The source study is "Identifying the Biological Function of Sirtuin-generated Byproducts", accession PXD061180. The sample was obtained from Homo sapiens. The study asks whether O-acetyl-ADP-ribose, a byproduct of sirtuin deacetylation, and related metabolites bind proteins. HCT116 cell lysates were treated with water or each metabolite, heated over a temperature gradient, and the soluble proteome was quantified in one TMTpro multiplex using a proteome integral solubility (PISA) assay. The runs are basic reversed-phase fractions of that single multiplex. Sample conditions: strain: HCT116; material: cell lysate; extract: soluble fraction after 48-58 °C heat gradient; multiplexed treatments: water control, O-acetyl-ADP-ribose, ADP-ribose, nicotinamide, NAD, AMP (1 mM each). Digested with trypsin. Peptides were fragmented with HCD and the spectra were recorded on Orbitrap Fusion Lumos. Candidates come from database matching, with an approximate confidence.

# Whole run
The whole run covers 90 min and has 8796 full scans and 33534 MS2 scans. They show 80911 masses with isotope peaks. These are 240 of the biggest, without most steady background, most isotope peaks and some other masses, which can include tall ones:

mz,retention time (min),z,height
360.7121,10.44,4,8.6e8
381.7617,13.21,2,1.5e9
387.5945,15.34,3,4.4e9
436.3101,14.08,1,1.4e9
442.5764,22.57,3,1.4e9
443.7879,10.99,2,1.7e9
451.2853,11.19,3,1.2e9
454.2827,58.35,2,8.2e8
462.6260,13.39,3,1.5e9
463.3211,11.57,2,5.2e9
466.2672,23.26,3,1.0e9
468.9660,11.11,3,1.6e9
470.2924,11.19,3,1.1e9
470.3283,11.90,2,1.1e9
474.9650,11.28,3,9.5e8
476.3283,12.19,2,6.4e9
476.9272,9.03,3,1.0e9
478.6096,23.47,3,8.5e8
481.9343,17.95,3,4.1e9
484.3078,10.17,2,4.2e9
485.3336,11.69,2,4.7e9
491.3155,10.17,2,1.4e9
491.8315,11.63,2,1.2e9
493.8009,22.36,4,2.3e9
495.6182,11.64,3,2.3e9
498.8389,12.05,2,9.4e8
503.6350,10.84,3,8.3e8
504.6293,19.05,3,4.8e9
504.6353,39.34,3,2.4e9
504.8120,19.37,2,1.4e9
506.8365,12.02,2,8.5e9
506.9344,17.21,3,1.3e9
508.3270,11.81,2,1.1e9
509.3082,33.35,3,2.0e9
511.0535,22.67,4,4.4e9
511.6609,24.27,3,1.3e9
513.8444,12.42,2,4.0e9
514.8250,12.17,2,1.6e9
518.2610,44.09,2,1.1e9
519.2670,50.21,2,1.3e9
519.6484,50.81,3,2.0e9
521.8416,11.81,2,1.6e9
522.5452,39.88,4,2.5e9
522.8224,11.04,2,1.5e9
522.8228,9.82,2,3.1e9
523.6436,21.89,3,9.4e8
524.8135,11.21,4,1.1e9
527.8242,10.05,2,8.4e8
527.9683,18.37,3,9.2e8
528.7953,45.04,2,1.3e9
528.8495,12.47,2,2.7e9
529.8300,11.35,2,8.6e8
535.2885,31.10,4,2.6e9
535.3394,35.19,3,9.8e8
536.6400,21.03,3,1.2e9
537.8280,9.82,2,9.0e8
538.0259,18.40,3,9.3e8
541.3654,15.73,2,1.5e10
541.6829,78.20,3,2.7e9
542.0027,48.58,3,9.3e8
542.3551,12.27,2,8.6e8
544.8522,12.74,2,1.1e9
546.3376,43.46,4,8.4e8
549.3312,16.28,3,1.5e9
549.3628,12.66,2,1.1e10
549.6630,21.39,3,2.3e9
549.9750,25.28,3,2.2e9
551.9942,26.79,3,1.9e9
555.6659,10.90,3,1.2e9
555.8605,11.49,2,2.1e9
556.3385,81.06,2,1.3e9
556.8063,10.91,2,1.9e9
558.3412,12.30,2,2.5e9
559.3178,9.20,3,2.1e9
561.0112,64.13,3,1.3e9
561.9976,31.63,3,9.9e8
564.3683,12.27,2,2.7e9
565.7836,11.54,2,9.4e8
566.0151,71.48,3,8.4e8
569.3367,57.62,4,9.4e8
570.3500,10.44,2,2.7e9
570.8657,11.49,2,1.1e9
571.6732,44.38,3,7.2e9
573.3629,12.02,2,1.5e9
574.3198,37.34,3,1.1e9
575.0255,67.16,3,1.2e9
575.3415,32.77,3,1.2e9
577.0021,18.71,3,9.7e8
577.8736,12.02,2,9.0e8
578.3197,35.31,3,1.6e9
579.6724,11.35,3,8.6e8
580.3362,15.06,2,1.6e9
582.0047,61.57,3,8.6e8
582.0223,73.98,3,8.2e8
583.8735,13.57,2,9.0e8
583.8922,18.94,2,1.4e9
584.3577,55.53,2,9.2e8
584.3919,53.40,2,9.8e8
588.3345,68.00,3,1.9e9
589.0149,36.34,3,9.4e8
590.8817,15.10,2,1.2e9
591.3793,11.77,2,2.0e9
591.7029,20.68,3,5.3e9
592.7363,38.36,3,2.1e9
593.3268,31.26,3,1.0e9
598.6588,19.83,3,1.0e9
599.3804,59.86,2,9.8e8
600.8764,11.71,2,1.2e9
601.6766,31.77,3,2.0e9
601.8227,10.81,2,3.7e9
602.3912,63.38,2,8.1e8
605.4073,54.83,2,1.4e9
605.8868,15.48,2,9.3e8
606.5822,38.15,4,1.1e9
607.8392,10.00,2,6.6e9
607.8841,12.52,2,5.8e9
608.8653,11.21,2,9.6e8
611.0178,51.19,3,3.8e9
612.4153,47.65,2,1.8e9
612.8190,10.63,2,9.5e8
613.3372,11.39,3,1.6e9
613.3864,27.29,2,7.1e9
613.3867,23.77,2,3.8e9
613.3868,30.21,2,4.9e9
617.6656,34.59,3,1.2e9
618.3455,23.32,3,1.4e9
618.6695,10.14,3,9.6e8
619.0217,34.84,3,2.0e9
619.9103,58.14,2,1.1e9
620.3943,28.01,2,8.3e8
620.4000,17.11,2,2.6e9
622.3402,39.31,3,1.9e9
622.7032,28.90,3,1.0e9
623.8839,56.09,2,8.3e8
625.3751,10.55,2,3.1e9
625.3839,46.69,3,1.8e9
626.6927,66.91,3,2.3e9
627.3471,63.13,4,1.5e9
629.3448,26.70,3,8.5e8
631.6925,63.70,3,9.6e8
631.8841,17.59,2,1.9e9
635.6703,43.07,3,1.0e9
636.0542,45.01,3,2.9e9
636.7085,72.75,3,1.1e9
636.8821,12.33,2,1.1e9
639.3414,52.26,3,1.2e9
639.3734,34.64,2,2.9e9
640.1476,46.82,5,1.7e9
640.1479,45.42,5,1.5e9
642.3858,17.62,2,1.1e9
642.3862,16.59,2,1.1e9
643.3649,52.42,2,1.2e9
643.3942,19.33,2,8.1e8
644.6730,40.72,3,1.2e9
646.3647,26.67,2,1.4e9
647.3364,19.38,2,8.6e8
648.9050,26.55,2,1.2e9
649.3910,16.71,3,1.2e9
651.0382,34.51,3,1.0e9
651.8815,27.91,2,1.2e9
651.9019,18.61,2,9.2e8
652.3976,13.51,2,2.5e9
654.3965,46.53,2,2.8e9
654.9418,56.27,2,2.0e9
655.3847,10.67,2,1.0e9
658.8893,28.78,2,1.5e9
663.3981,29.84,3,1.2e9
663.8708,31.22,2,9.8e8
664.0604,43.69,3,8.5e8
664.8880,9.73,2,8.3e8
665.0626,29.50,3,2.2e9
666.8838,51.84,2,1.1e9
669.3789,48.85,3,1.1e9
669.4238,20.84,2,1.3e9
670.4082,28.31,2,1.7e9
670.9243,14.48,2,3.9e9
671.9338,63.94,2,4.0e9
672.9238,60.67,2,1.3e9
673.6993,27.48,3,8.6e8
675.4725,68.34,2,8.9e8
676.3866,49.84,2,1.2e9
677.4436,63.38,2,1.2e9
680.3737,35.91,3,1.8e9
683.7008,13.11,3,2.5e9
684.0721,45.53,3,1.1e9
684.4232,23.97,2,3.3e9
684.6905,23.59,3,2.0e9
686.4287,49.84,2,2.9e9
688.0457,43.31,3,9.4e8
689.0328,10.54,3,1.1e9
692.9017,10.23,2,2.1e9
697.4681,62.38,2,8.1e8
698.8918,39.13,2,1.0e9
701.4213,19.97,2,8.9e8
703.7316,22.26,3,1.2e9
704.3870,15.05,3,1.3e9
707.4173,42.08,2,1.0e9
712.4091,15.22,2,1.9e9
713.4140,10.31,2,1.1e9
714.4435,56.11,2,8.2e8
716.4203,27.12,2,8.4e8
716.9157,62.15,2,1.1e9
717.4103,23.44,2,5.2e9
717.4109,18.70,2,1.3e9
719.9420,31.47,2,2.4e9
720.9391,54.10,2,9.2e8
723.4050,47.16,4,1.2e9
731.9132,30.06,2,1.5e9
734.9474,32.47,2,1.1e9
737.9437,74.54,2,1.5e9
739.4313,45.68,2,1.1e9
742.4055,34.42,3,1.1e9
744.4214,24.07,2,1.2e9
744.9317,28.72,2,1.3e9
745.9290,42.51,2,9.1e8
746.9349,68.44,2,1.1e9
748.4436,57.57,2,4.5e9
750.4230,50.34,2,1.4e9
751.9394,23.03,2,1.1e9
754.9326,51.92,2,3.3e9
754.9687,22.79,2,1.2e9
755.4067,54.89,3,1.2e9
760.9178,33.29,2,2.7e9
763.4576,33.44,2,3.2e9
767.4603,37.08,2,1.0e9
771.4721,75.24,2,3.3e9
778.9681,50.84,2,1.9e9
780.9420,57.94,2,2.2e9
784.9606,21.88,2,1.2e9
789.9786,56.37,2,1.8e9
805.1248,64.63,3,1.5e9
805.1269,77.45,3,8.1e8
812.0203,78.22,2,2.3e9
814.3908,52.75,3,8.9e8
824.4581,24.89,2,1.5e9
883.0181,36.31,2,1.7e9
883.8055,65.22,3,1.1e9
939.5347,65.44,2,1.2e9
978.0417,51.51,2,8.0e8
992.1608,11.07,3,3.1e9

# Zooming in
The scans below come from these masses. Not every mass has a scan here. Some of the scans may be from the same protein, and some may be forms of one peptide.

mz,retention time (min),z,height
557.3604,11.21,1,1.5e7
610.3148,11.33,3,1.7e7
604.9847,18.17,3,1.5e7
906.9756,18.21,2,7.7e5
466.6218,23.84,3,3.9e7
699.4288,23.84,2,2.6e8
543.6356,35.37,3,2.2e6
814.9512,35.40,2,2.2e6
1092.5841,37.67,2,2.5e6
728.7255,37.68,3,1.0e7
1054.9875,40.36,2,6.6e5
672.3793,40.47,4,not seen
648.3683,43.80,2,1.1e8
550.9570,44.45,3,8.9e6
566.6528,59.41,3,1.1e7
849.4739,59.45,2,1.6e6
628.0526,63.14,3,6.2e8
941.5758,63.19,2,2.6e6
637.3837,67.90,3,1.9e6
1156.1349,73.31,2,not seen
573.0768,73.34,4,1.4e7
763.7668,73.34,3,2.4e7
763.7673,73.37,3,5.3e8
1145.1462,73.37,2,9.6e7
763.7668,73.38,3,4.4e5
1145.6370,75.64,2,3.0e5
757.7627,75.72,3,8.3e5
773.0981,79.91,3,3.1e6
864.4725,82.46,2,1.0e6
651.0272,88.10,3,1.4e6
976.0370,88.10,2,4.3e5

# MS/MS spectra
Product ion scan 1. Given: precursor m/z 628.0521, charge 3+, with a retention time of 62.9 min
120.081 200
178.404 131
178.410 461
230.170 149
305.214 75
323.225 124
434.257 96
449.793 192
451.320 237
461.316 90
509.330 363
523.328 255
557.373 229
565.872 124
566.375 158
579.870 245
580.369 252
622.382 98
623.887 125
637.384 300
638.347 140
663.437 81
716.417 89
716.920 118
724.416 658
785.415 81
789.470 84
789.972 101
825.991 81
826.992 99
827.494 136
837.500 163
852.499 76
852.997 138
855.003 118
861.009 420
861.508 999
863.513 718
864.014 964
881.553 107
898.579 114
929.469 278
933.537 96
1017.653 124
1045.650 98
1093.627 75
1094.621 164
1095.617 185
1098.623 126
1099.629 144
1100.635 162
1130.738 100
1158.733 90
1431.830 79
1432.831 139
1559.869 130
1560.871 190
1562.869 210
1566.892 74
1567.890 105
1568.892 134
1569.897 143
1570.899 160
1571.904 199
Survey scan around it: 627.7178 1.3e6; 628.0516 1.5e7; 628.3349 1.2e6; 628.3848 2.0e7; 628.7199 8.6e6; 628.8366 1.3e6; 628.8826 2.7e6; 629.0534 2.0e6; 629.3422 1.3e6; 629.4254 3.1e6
Interpretation: [+304.2071]-RLPLNFLSGEK[+304.2071] 99%
Fragment assignments: 724.416 y4; 637.384 y3; 523.328 b6^2; 580.369 b7^2 iso1; 579.870 b7^2; 451.320 y1; 557.373 b2-NH3; 120.081 Imm-F; 449.793 b5^2; 837.500 y5; 1017.653 a6; 716.920 b10^2 iso1; 898.579 b5; 881.553 b5-NH3; 1130.738 a7; 622.382 parent-NH3^3; 1045.650 b6; 461.316 b1; 1158.733 b7; 716.417 b10^2; 1431.830 b10; 305.214 cleaved tag

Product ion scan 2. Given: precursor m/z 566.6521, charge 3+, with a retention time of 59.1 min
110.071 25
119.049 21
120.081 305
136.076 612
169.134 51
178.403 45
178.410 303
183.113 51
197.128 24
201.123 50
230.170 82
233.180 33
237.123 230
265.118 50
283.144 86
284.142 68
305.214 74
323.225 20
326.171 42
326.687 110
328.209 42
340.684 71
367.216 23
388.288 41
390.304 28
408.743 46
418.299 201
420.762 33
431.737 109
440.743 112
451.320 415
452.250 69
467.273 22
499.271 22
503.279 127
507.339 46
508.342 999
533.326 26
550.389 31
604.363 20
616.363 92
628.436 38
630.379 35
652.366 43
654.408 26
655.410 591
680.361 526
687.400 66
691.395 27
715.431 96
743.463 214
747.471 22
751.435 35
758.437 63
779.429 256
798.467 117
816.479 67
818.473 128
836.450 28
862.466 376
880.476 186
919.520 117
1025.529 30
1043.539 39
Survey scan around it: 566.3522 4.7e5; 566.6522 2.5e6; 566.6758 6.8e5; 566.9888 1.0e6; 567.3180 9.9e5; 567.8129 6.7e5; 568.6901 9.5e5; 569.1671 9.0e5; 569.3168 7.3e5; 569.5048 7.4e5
Interpretation: [+304.2071]-M[+15.9949]DLVTYFGK[+304.2071] 99%
Fragment assignments: 508.342 y2; 136.076 Imm-Y; 655.410 y3; 680.361 b3; 451.320 y1; 862.466 b5-H2O; 120.081 Imm-F; 779.429 b4; 237.123 internal TY-CO; 880.476 b5; 818.473 y4; 503.279 b2-CH4SO; 919.520 y5; 715.431 b4-CH4SO; 616.363 b3-CH4SO; 305.214 cleaved tag; 452.250 b1; 816.479 b5-CH4SO; 183.113 internal VT-H2O; 265.118 internal TY; 201.123 internal VT; 652.366 a3; 328.209 y3^2; 1043.539 b6; 751.435 a4; 1025.529 b6-H2O

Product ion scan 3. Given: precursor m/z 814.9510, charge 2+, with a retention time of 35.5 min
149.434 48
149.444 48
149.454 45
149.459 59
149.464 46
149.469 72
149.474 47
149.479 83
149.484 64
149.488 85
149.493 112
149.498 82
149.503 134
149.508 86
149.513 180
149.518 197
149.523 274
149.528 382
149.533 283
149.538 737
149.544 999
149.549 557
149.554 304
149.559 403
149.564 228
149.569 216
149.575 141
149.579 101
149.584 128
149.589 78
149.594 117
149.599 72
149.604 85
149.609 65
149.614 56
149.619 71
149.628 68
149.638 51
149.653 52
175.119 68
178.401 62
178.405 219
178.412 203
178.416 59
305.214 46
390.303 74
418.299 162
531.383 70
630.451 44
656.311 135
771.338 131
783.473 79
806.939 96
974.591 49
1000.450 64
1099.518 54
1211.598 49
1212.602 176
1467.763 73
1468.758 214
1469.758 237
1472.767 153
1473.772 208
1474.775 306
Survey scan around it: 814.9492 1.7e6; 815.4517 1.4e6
Interpretation: [+304.2071]-ILVLDDTNHER 90%
Fragment assignments: 418.299 b1; 656.311 y5; 771.338 y6; 390.303 a1; 531.383 b2; 175.119 y1; 1211.598 y10; 305.214 cleaved tag; 630.451 b3

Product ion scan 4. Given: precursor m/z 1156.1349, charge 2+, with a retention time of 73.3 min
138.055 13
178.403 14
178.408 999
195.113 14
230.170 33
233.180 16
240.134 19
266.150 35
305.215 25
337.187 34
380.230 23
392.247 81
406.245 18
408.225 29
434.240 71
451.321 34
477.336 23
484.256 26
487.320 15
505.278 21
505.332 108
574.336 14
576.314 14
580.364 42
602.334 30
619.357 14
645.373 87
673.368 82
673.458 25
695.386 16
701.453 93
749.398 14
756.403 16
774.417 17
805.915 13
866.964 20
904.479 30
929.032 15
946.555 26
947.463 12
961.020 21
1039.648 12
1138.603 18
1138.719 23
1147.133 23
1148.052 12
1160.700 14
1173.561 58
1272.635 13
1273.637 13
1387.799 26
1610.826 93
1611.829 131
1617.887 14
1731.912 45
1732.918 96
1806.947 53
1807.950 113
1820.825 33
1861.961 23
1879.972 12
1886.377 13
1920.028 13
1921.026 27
Interpretation: [+304.2071]-SLPVPQLVPETEDEK[+304.2071] and a sodium ion in place of a proton (+21.982 Da), position not fixed by the fragments 90%
Fragment assignments: 1611.829 y11 iso1; 1807.950 y13 iso1; 505.332 b2; 1610.826 y11; 701.453 b4; 392.247 b1; 1173.561 y7; 1806.947 y13; 1731.912 b13; 580.364 y2; 451.321 y1; 1921.026 y14 iso1; 673.458 a4; 305.215 cleaved tag; 1147.133 parent-H2O^2; 477.336 a2; 1138.719 b8; 695.386 y3; 487.320 b2-H2O; 1273.637 y8 iso1; 1920.028 y14; 805.915 y11^2; 1272.635 y8; 1039.648 b7; 947.463 y5

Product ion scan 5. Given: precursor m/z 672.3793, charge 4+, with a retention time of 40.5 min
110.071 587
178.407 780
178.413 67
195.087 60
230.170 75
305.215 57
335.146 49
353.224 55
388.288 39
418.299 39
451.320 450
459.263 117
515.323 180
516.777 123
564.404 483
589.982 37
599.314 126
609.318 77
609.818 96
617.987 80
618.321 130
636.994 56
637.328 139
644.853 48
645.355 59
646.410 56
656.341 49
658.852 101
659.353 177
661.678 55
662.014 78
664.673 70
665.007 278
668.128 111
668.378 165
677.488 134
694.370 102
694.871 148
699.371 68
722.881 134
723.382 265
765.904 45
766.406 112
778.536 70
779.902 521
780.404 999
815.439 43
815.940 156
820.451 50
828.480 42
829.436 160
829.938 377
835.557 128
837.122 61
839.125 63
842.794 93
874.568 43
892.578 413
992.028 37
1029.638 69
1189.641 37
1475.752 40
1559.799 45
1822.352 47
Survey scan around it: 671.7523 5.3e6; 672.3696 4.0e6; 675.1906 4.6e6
Interpretation: [+304.2071]-IMRPDDANVAGNVHGGTILK[+304.2071] 99%
Fragment assignments: 110.071 Imm-H; 779.902 b12^2; 564.404 y2; 451.320 y1; 892.578 y6; 515.323 y7^2; 668.378 parent-NH3^4 iso1; 829.436 b13^2; 694.871 b10^2 iso1; 677.488 y3; 722.881 b11^2; 618.321 b15^3 iso1; 835.557 y5; 516.777 b6^2; 459.263 b5^2; 668.128 parent-NH3^4; 694.370 b10^2; 658.852 b9^2; 609.818 b8^2 iso1; 617.987 b15^3; 609.318 b8^2; 778.536 y4; 1029.638 y7; 195.087 internal HG; 305.215 cleaved tag; 636.994 b16^3; 353.224 b3^2; 874.568 y6-H2O; 418.299 b1

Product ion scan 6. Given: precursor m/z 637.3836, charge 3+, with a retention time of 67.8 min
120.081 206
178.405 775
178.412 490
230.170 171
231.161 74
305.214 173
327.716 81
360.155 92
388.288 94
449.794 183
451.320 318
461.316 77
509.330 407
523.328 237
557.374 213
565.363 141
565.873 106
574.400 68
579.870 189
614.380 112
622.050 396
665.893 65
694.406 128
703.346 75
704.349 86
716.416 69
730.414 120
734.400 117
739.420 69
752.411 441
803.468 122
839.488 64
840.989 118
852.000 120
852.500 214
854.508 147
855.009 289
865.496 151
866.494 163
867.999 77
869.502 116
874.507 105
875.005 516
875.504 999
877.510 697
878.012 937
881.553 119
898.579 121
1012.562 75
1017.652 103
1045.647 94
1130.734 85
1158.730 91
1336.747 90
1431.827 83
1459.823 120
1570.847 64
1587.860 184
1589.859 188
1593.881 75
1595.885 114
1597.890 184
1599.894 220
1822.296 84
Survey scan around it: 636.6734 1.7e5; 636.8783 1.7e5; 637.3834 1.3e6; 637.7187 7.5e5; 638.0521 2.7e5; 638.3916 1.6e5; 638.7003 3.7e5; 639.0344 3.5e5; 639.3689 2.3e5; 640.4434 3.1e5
Compared with scan 1, the neutral mass is about 27.99 Da heavier. Shared peaks include that scan's b1, b5, b5^2, b6, b6^2, b7, b7^2 and y1. Shifted by that mass, divided by the ion's charge: scan 1's b10 to 1459.823, b10^2 to 730.414, y4 to 752.411, y5 to 865.496.
Interpretation: [+304.2071]-RLPLNFLS[+27.9949]GEK[+304.2071] 85%
Fragment assignments: 752.411 y4; 451.320 y1; 523.328 b6^2; 557.374 b2-NH3; 120.081 Imm-F; 579.870 b7^2; 449.794 b5^2; 305.214 cleaved tag; 866.494 y5 iso1; 865.496 y5; 898.579 b5; 730.414 b10^2; 1459.823 b10; 881.553 b5-NH3; 734.400 y4-H2O; 1017.652 a6; 1045.647 b6; 1158.730 b7; 1336.747 y9; 1130.734 a7; 1431.827 y10-H2O; 327.716 b3-NH3^2; 461.316 b1; 1012.562 y6; 231.161 b1^2; 716.416 y10-H2O^2; 574.400 b2; 665.893 b9^2

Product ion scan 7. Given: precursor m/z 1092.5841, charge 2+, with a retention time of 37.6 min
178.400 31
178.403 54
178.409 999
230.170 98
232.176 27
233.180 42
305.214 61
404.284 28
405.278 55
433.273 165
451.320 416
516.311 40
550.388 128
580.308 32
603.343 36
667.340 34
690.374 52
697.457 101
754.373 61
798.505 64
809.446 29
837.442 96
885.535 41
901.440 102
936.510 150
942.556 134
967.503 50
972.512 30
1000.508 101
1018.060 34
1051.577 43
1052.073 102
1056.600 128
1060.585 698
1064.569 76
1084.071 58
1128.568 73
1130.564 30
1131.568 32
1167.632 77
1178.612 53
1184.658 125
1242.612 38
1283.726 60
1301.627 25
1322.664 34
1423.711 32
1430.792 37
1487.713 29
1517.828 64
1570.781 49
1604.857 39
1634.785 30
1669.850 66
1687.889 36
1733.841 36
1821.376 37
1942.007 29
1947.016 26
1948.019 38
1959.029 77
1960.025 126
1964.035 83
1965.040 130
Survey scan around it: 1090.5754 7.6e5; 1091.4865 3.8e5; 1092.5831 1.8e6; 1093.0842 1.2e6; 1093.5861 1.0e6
Interpretation: [+304.2071]-QM[+15.9949]SSFVQNGSTFVK[+304.2071] 99%
Fragment assignments: 1060.585 parent-CH4SO^2; 451.320 y1; 433.273 b1; 936.510 b6-CH4SO; 942.556 y6; 1056.600 y7; 550.388 y2; 1184.658 y8; 901.440 b5; 1000.508 b6; 697.457 y3; 837.442 b5-CH4SO; 1167.632 y8-NH3; 1064.569 b7-CH4SO; 1128.568 b7; 1669.850 b13-CH4SO; 798.505 y4; 1517.828 y11; 754.373 b4; 305.214 cleaved tag; 1283.726 y9; 1084.071 parent-NH3^2; 405.278 a1; 1178.612 b8-CH4SO; 690.374 b4-CH4SO; 1570.781 b12-CH4SO; 885.535 y5; 516.311 b2-CH4SO; 1604.857 y12; 1242.612 b8; 1430.792 y10; 603.343 b3-CH4SO; 1733.841 b13; 1687.889 y13-CH4SO; 667.340 b3; 1322.664 b10-CH4SO; 1423.711 b11-CH4SO; 580.308 b2; 1634.785 b12; 972.512 a6; 1487.713 b11

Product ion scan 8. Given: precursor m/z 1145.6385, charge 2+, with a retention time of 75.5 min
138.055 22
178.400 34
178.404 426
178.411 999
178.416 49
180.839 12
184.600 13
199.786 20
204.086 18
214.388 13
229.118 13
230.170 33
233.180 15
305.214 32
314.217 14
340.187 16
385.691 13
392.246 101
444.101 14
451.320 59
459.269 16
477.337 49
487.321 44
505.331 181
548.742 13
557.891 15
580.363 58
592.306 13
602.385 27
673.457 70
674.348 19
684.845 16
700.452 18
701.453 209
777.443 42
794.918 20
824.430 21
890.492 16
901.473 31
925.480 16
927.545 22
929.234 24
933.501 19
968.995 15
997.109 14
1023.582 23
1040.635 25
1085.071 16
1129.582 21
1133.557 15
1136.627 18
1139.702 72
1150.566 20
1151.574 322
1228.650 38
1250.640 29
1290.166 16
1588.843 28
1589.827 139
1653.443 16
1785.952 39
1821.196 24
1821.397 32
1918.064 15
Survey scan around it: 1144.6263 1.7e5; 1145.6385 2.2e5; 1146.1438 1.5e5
Against scan 4, this peptide measures about 20.99 Da lighter. Recurring here: that scan's b1, b2, b4, y1 and y2. Moved by the same mass: scan 4's y11 to 1589.827, y13 to 1785.952.
Interpretation: [+304.2071]-SLPVPQ[+0.9840]LVPETEDEK[+304.2071] 98%
Fragment assignments: 1151.574 y7; 701.453 b4; 505.331 b2; 1589.827 y11; 392.246 b1; 1139.702 b8; 673.457 a4; 451.320 y1; 580.363 y2; 477.337 a2; 487.321 b2-H2O; 1785.952 y13; 305.214 cleaved tag; 1250.640 y8; 602.385 b3; 1040.635 b7; 927.545 b6; 824.430 y4; 1136.627 parent-H2O^2; 925.480 y5; 340.187 internal PQ[+0.9840]L; 1133.557 y7-H2O

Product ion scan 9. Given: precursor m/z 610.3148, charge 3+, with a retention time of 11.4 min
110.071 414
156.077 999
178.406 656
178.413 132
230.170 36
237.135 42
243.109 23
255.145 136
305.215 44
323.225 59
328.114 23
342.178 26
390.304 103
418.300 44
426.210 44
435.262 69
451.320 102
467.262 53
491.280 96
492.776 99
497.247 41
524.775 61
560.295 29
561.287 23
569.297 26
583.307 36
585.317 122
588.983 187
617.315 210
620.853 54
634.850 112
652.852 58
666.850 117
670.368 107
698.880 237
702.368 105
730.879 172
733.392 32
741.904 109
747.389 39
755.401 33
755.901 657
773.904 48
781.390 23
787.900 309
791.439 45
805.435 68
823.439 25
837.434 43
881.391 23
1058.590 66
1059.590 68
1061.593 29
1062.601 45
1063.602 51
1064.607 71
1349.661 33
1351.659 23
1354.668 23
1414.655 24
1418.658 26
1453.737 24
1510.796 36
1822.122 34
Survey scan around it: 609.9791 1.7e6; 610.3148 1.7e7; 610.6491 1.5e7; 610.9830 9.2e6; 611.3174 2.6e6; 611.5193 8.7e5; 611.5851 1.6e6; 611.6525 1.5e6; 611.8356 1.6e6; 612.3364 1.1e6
Interpretation: [+304.2071]-IM[+15.9949]RPDDANVAGNVH 98%
Fragment assignments: 156.077 y1; 110.071 Imm-H; 787.900 b12^2; 617.315 b8^2; 588.983 parent-CH4SO^3; 730.879 b11^2; 255.145 y2; 666.850 b9^2; 702.368 b10^2; 390.304 a1; 524.775 b6^2; 467.262 b5^2; 418.300 b1; 305.215 cleaved tag; 426.210 y4; 837.434 b13^2; 237.135 y2-H2O; 497.247 y5; 1510.796 b12-CH4SO; 560.295 b7^2; 342.178 internal NVAG; 328.114 internal PDD; 243.109 internal AGN; 781.390 y8

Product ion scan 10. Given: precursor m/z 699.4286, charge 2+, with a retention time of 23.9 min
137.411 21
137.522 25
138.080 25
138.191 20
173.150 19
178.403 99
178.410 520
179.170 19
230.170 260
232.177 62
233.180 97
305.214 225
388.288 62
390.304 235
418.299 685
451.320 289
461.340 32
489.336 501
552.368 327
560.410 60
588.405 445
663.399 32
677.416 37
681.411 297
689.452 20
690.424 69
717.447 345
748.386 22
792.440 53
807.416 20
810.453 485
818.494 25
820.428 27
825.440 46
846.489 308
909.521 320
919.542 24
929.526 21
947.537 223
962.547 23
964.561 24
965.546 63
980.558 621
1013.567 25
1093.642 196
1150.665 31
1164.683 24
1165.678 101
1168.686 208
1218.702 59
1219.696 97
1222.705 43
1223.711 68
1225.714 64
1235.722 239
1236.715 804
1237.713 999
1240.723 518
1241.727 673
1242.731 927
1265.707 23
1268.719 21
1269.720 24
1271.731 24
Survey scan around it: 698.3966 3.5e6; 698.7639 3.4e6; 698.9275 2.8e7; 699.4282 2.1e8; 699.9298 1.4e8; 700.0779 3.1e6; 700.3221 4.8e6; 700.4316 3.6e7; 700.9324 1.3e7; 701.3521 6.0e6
Interpretation: [+304.2071]-LAVEETK[+304.2071] 99%
Fragment assignments: 418.299 b1; 980.558 y6; 489.336 b2; 810.453 y4; 588.405 b3; 717.447 b4; 552.368 y2; 909.521 y5; 846.489 b5; 681.411 y3; 451.320 y1; 390.304 a1; 305.214 cleaved tag; 947.537 b6; 690.424 parent-H2O^2; 560.410 a3; 792.440 y4-H2O; 663.399 y3-H2O; 461.340 a2; 818.494 a5; 919.542 a6; 962.547 y6-H2O; 929.526 b6-H2O; 689.452 a4

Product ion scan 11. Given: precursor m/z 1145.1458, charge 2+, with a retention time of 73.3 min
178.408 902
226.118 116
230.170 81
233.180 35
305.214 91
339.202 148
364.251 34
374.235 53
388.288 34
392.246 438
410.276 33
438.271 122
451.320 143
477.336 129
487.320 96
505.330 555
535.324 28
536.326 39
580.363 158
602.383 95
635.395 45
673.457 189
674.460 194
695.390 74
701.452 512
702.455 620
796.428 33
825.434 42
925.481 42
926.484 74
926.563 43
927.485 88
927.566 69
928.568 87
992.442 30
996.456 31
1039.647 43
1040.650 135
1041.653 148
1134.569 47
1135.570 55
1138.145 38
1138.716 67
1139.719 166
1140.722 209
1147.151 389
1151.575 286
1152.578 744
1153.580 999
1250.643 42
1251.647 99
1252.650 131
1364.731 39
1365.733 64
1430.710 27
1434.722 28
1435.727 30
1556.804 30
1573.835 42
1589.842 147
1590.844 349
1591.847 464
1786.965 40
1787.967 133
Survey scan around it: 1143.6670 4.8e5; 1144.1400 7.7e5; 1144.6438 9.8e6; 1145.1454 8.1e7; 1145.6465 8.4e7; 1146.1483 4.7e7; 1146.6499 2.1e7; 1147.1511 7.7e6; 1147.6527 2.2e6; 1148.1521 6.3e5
Compared with scan 8, this peptide measures about 0.99 Da lighter. Recurring here: that scan's b2, b3, b4, y1, y2, y5, y7 and y8. Shifted by that mass: that scan's b6 to 926.563, b7 to 1039.647, b8 to 1138.716.
Interpretation: [+304.2071]-SLPVPQLVPETEDEK[+304.2071] 99%
Fragment assignments: 505.330 b2; 701.452 b4; 392.246 b1; 1151.575 y7; 673.457 a4; 580.363 y2; 339.202 internal PQL; 451.320 y1; 477.336 a2; 438.271 internal VPQL; 487.320 b2-H2O; 602.383 b3; 305.214 cleaved tag; 695.390 y3; 1138.716 b8; 1039.647 b7; 926.563 b6; 1250.643 y8; 925.481 y5; 364.251 a1; 535.324 internal PVPQL

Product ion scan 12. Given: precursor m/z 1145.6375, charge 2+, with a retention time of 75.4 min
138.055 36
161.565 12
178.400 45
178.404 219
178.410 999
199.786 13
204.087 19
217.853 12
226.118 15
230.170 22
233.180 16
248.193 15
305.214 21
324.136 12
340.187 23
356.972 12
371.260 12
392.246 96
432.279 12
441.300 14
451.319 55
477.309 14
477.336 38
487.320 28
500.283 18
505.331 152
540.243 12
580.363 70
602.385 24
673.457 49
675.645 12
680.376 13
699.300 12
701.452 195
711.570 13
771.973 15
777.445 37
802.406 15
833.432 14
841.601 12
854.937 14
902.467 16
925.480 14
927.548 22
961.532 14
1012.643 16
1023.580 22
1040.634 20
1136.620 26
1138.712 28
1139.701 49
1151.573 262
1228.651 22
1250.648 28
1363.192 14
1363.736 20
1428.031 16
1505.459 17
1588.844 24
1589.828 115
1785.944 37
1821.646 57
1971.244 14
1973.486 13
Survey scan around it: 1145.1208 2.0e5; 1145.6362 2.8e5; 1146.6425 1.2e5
The same precursor as scan 8 and at about the same time. The peaks in common include that scan's b8, y1, y2, y5, y7, y8, y11 and y13.
Interpretation: [+304.2071]-SLPVPQ[+0.9840]LVPETEDEK[+304.2071] 95%
Fragment assignments: 1151.573 y7; 701.452 b4; 505.331 b2; 1589.828 y11; 392.246 b1; 580.363 y2; 451.319 y1; 673.457 a4; 1139.701 b8; 477.336 a2; 1785.944 y13; 1250.648 y8; 487.320 b2-H2O; 602.385 b3; 340.187 internal PQ[+0.9840]L; 927.548 b6; 305.214 cleaved tag; 1040.634 b7; 1363.736 y9; 1012.643 a7; 925.480 y5

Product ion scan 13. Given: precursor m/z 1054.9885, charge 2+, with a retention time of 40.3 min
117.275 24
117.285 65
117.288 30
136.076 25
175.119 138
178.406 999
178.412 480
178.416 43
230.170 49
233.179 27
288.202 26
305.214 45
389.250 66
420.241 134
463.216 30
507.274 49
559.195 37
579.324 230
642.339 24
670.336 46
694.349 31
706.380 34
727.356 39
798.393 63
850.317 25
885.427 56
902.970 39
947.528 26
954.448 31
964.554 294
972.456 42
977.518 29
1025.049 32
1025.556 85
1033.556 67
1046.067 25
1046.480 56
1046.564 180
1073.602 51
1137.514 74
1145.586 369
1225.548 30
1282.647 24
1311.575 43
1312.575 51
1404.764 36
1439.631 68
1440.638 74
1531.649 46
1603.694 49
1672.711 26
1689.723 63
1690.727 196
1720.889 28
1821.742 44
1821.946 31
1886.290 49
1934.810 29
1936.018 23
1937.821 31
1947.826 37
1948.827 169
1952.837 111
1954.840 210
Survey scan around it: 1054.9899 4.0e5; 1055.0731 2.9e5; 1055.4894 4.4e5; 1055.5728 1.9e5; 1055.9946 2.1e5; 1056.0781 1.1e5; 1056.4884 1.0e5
Interpretation: [+304.2071]-DSYGASSPWC[+57.0215]DYQLR 99%
Fragment assignments: 579.324 y4; 175.119 y1; 420.241 b1; 1440.638 y12 iso1; 1137.514 y8; 1439.631 y12; 798.393 b5; 1689.723 y14; 885.427 b6; 1046.480 parent-NH3^2; 1312.575 y10 iso1; 507.274 b2; 670.336 b3; 305.214 cleaved tag; 1311.575 y10; 972.456 b7; 727.356 b4; 559.195 internal PWC[+57.0215]D; 694.349 y5; 954.448 b7-H2O; 288.202 y2; 1672.711 y14-NH3; 136.076 Imm-Y; 850.317 internal PWC[+57.0215]DYQ; 642.339 a3

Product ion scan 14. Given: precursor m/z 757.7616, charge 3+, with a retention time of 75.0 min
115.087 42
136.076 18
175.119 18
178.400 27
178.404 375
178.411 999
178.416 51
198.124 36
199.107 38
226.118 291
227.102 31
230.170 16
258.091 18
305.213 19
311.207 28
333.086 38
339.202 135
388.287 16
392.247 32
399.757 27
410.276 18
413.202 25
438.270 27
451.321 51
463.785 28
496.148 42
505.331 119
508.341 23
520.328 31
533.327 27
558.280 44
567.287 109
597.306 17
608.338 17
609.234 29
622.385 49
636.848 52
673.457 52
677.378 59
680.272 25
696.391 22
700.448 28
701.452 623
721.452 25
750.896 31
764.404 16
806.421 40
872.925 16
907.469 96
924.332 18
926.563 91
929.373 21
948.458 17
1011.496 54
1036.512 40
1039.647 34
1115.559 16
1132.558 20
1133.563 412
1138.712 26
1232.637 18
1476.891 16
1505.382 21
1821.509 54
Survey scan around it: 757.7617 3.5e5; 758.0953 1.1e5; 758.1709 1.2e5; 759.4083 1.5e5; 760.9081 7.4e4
Against scan 11, the neutral mass is about 18.01 Da lighter. Recurring here: scan 11's b1, b2, b4, b6, b7, b8 and y1. Moved by the same mass: scan 11's y3 to 677.378, y5 to 907.469, y7 to 1133.563, y8 to 1232.637.
Interpretation: [+304.2071]-SLPVPQLVPETED[-18.0106]EK[+304.2071] 55%; [+304.2071]-SLPVPQLVPETEDE[-18.0106]K[+304.2071] 30%
The site of the modification is ambiguous.
Fragment assignments (top candidate): 701.452 b4; 1133.563 y7; 339.202 internal PQL; 505.331 b2; 567.287 y7^2; 907.469 y5; 926.563 b6; 677.378 y3; 673.457 a4; 451.321 y1; 558.280 y7-H2O^2; 806.421 y4; 1036.512 y6; 1039.647 b7; 392.247 b1; 438.270 internal VPQL; 1138.712 b8; 305.213 cleaved tag; 1232.637 y8; 1115.559 y7-H2O

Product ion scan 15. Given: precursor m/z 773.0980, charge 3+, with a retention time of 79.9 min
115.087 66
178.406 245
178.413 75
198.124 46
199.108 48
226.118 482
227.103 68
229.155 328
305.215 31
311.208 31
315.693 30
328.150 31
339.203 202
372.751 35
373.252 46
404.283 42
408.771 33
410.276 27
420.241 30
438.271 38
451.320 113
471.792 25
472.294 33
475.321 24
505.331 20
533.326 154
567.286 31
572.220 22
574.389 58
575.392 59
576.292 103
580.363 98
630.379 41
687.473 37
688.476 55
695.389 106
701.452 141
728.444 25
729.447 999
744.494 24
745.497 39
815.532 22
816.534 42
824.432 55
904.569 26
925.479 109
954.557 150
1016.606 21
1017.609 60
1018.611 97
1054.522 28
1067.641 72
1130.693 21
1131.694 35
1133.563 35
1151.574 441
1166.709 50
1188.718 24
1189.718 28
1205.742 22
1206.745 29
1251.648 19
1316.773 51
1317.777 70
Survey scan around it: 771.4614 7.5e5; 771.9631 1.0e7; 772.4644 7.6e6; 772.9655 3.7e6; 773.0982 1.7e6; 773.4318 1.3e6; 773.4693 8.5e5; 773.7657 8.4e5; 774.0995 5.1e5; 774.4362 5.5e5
Relative to scan 11, this peptide measures about 28.00 Da heavier. Recurring here: that scan's y1, y2, y3, y5 and y7. Moved by the same mass: scan 11's b1 to 420.241, b2 to 533.326, b3 to 630.379, b4 to 729.447, b6 to 954.557.
Interpretation: [+304.2071]-S[+27.9949]LPVPQLVPETEDEK[+304.2071] 90%
Fragment assignments: 729.447 b4; 226.118 internal PQ; 1151.574 y7; 339.203 internal PQL; 533.326 b2; 954.557 b6; 701.452 a4; 451.320 y1; 925.479 y5; 695.389 y3; 576.292 y7^2; 580.363 y2; 1067.641 b7; 227.103 internal PE; 824.432 y4; 1166.709 b8; 199.108 internal PE-CO; 198.124 internal PQ-CO; 630.379 b3; 438.271 internal VPQL; 1133.563 y7-H2O; 305.215 cleaved tag; 328.150 internal PET; 567.286 y7-H2O^2; 420.241 b1; 1054.522 y6; 572.220 internal PETED; 505.331 a2

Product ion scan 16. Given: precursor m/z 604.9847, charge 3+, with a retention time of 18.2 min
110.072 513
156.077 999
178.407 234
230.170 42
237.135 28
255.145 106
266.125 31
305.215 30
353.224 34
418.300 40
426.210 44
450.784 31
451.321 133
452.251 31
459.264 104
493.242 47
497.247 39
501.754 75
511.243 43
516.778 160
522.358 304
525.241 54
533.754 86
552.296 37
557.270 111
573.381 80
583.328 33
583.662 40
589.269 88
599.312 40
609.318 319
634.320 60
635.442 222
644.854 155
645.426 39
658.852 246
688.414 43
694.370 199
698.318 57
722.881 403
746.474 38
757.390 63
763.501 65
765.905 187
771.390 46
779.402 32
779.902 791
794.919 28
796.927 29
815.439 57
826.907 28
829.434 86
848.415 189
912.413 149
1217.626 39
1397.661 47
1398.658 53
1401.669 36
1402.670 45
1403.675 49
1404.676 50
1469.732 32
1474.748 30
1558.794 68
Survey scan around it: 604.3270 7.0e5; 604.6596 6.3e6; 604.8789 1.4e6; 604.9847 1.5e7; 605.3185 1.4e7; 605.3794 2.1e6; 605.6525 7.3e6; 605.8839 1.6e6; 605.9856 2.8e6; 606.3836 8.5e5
Compared with scan 9, this peptide measures about 15.99 Da lighter. Recurring here: that scan's b1, y1, y2, y4 and y5. Shifted by that mass, divided by the ion's charge: that scan's b5^2 to 459.264, b6^2 to 516.778, b7^2 to 552.296, b8^2 to 609.318, b9^2 to 658.852.
Interpretation: [+304.2071]-IMRPDDANVAGNVH 99%
Fragment assignments: 156.077 y1; 779.902 b12^2; 110.072 Imm-H; 722.881 b11^2; 609.318 b8^2; 658.852 b9^2; 694.370 b10^2; 516.778 b6^2; 255.145 y2; 459.264 b5^2; 829.434 b13^2; 1558.794 b12; 771.390 b12-NH3^2; 426.210 y4; 688.414 b3-NH3; 599.312 parent-NH3^3; 418.300 b1; 1217.626 b8; 497.247 y5; 552.296 b7^2; 353.224 b3^2; 305.215 cleaved tag; 237.135 y2-H2O

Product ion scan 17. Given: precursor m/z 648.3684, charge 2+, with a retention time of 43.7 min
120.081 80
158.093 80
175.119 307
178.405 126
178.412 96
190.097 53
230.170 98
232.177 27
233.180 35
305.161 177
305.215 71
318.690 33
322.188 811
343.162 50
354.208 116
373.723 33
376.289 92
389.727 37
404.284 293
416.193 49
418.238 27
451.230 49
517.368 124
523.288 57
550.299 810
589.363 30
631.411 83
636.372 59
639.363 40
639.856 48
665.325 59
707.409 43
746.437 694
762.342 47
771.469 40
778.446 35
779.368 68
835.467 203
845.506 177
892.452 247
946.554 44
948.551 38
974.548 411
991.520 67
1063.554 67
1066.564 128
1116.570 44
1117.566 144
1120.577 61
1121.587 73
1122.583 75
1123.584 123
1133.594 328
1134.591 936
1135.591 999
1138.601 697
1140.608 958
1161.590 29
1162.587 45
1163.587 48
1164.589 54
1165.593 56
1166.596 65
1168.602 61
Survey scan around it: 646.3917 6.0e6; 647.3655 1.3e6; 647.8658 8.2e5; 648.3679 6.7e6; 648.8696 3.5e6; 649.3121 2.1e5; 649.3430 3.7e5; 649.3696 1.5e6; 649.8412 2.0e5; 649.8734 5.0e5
Interpretation: [+304.2071]-VLNDVEFR 99%
Fragment assignments: 322.188 y2; 550.299 y4; 746.437 b4; 974.548 b6; 175.119 y1; 404.284 b1; 892.452 y7; 305.161 y2-NH3; 845.506 b5; 517.368 b2; 376.289 a1; 631.411 b3; 120.081 Imm-F; 158.093 y1-NH3; 305.215 cleaved tag; 779.368 y6; 665.325 y5; 343.162 internal LND; 451.230 y3; 639.856 parent-NH3^2; 762.342 y6-NH3; 946.554 a6; 639.363 parent-H2O^2

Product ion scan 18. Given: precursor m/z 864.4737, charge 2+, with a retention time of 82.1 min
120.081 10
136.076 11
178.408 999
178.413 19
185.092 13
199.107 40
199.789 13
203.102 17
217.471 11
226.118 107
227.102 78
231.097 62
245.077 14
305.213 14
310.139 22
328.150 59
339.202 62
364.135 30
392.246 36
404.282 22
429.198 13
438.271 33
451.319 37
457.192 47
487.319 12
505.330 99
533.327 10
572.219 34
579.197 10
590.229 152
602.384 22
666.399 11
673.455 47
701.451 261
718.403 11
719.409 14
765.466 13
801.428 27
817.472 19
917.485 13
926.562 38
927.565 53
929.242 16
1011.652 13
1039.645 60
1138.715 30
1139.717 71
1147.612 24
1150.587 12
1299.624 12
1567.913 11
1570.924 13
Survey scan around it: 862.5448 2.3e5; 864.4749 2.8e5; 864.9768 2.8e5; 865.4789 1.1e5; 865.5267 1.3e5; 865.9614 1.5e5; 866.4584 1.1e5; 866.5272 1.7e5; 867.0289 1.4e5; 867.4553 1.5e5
Relative to scan 11, the neutral mass is about 561.34 Da lighter. Recurring here: scan 11's b1, b2, b3, b4, b6, b7 and b8. Moved by the same mass: that scan's y5 to 364.135 (y3 here), y7 to 590.229 (y5 here).
Interpretation: [+304.2071]-SLPVPQLVPETED 99%
Fragment assignments: 701.451 b4; 590.229 y5; 505.330 b2; 339.202 internal PQL; 1039.645 b7; 328.150 internal PET; 673.455 a4; 457.192 internal PETE; 926.562 b6; 392.246 b1; 572.219 y5-H2O; 438.271 internal VPQL; 364.135 y3; 1138.715 b8; 602.384 b3; 310.139 internal PET-H2O; 245.077 y2-H2O; 305.213 cleaved tag; 1011.652 a7; 487.319 b2-H2O

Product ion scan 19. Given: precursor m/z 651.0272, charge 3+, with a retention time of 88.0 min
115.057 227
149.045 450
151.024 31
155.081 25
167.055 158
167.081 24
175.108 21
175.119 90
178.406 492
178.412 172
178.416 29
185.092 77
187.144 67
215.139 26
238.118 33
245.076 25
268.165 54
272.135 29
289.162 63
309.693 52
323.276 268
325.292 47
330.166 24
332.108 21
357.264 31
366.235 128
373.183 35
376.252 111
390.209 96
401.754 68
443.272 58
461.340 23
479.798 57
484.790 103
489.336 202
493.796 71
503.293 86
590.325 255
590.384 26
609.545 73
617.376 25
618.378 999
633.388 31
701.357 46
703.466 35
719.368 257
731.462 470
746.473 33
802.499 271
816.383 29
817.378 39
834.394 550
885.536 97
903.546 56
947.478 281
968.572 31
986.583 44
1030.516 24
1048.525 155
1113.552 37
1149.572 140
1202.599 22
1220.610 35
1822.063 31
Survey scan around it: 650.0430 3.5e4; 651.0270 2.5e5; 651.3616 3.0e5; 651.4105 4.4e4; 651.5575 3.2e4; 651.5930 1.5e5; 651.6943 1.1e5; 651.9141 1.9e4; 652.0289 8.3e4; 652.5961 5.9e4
Interpretation: [+304.2071]-AIELATTLDESLTNR 99%
Fragment assignments: 618.378 b3; 834.394 y7; 731.462 b4; 947.478 y8; 802.499 b5; 719.368 y6; 590.325 y5; 489.336 b2; 1048.525 y9; 1149.572 y10; 376.252 b1; 885.536 b6-H2O; 390.209 y3; 175.119 y1; 503.293 y4; 187.144 internal TL-CO; 289.162 y2; 903.546 b6; 701.357 y6-H2O; 986.583 b7-H2O; 703.466 a4; 1220.610 y11; 373.183 y3-NH3; 272.135 y2-NH3; 816.383 y7-H2O; 215.139 internal TL; 590.384 a3; 245.076 internal DE; 330.166 internal TLD; 1030.516 y9-H2O; 461.340 a2; 1202.599 y11-H2O; 332.108 internal DES

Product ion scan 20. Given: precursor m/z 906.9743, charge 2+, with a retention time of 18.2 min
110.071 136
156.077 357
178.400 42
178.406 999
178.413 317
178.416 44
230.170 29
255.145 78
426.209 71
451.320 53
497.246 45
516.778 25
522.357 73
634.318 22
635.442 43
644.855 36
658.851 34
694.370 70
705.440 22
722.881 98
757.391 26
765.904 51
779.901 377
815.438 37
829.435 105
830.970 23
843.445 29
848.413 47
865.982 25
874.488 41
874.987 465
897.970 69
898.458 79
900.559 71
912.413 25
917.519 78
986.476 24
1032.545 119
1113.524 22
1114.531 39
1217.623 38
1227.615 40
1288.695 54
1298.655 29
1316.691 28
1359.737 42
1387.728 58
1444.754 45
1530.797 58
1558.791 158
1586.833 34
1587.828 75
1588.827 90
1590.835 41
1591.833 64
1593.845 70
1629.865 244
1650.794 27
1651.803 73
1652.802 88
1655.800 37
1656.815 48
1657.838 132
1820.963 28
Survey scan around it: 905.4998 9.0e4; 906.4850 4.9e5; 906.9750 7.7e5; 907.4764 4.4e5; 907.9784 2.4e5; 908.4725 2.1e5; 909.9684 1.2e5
Same neutral mass as scan 16, in a different charge state and at about the same time. The peaks in common include that scan's b11^2, b12, b12^2, b13^2, y1, y2, y4 and y5.
Interpretation: [+304.2071]-IMRPDDANVAGNVH 99%
Fragment assignments: 779.901 b12^2; 156.077 y1; 1558.791 b12; 110.071 Imm-H; 1032.545 b6; 829.435 b13^2; 722.881 b11^2; 898.458 parent-NH3^2; 917.519 b5; 255.145 y2; 426.209 y4; 694.370 b10^2; 897.970 parent-H2O^2; 1387.728 b10; 1530.797 a12; 1288.695 a9; 1444.754 b11; 497.246 y5; 1359.737 a10; 1217.623 b8; 658.851 b9^2; 1316.691 b9; 705.440 b3

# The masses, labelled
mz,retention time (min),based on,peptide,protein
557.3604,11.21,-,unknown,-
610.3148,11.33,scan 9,[+304.2071]-IM[+15.9949]RPDDANVAGNVH,ACOT7
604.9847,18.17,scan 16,[+304.2071]-IMRPDDANVAGNVH,ACOT7
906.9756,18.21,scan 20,[+304.2071]-IMRPDDANVAGNVH,ACOT7
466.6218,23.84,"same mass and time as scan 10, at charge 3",[+304.2071]-LAVEETK[+304.2071],NAA15
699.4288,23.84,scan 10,[+304.2071]-LAVEETK[+304.2071],NAA15
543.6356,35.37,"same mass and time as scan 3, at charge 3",[+304.2071]-ILVLDDTNHER,CNP
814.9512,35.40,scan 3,[+304.2071]-ILVLDDTNHER,CNP
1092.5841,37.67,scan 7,[+304.2071]-QM[+15.9949]SSFVQNGSTFVK[+304.2071],AGL
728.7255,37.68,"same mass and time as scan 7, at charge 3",[+304.2071]-QM[+15.9949]SSFVQNGSTFVK[+304.2071],AGL
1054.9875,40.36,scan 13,[+304.2071]-DSYGASSPWC[+57.0215]DYQLR,AGL
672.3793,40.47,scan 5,[+304.2071]-IMRPDDANVAGNVHGGTILK[+304.2071],ACOT7
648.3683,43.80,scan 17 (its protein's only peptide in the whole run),[+304.2071]-VLNDVEFR,GTF2A2 (rests on one peptide)
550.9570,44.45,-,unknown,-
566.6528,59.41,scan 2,[+304.2071]-M[+15.9949]DLVTYFGK[+304.2071],CNP
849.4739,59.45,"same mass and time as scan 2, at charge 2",[+304.2071]-M[+15.9949]DLVTYFGK[+304.2071],CNP
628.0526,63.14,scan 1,[+304.2071]-RLPLNFLSGEK[+304.2071],NAA15
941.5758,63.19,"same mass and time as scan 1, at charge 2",[+304.2071]-RLPLNFLSGEK[+304.2071],NAA15
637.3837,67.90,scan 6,[+304.2071]-RLPLNFLS[+27.9949]GEK[+304.2071],NAA15
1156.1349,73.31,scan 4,[+304.2071]-SLPVPQLVPETEDEK[+304.2071] with a sodium ion in place of a proton (+21.982 Da); the site is not settled,ACOT7
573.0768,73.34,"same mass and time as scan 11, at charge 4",[+304.2071]-SLPVPQLVPETEDEK[+304.2071],ACOT7
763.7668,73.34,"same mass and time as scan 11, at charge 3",[+304.2071]-SLPVPQLVPETEDEK[+304.2071],ACOT7
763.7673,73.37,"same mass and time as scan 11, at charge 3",[+304.2071]-SLPVPQLVPETEDEK[+304.2071],ACOT7
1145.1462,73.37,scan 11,[+304.2071]-SLPVPQLVPETEDEK[+304.2071],ACOT7
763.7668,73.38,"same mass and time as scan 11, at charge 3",[+304.2071]-SLPVPQLVPETEDEK[+304.2071],ACOT7
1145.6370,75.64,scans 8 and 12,[+304.2071]-SLPVPQ[+0.9840]LVPETEDEK[+304.2071],ACOT7
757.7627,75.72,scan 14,[+304.2071]-SLPVPQLVPETED[-18.0106]EK[+304.2071] (site uncertain),ACOT7
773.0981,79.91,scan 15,[+304.2071]-S[+27.9949]LPVPQLVPETEDEK[+304.2071],ACOT7
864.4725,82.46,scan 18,[+304.2071]-SLPVPQLVPETED,ACOT7
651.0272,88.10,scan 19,[+304.2071]-AIELATTLDESLTNR,NAA15
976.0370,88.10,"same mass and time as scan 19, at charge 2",[+304.2071]-AIELATTLDESLTNR,NAA15

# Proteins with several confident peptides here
- Scans 1, 6, 10 and 19: 3 peptides of N-alpha-acetyltransferase 15, NatA auxiliary subunit (NAA15, Q9BXJ9). These scans cover residues 224-230, 295-305 and 783-797 of its 866 residues.
- Scans 2 and 3: 2 peptides of 2',3'-cyclic-nucleotide 3'-phosphodiesterase (CNP, P09543). These scans cover residues 118-128 and 236-244 of its 421 residues.
- Scans 4, 5, 8, 9, 11, 12, 14, 15, 16, 18 and 20: 4 peptides of Cytosolic acyl coenzyme A thioester hydrolase (ACOT7, O00154). These scans cover residues 59-78 and 341-355 of its 380 residues.
- Scans 7 and 13: 2 peptides of Glycogen debranching enzyme (AGL, P35573). These scans cover residues 1025-1038 and 1364-1378 of its 1532 residues.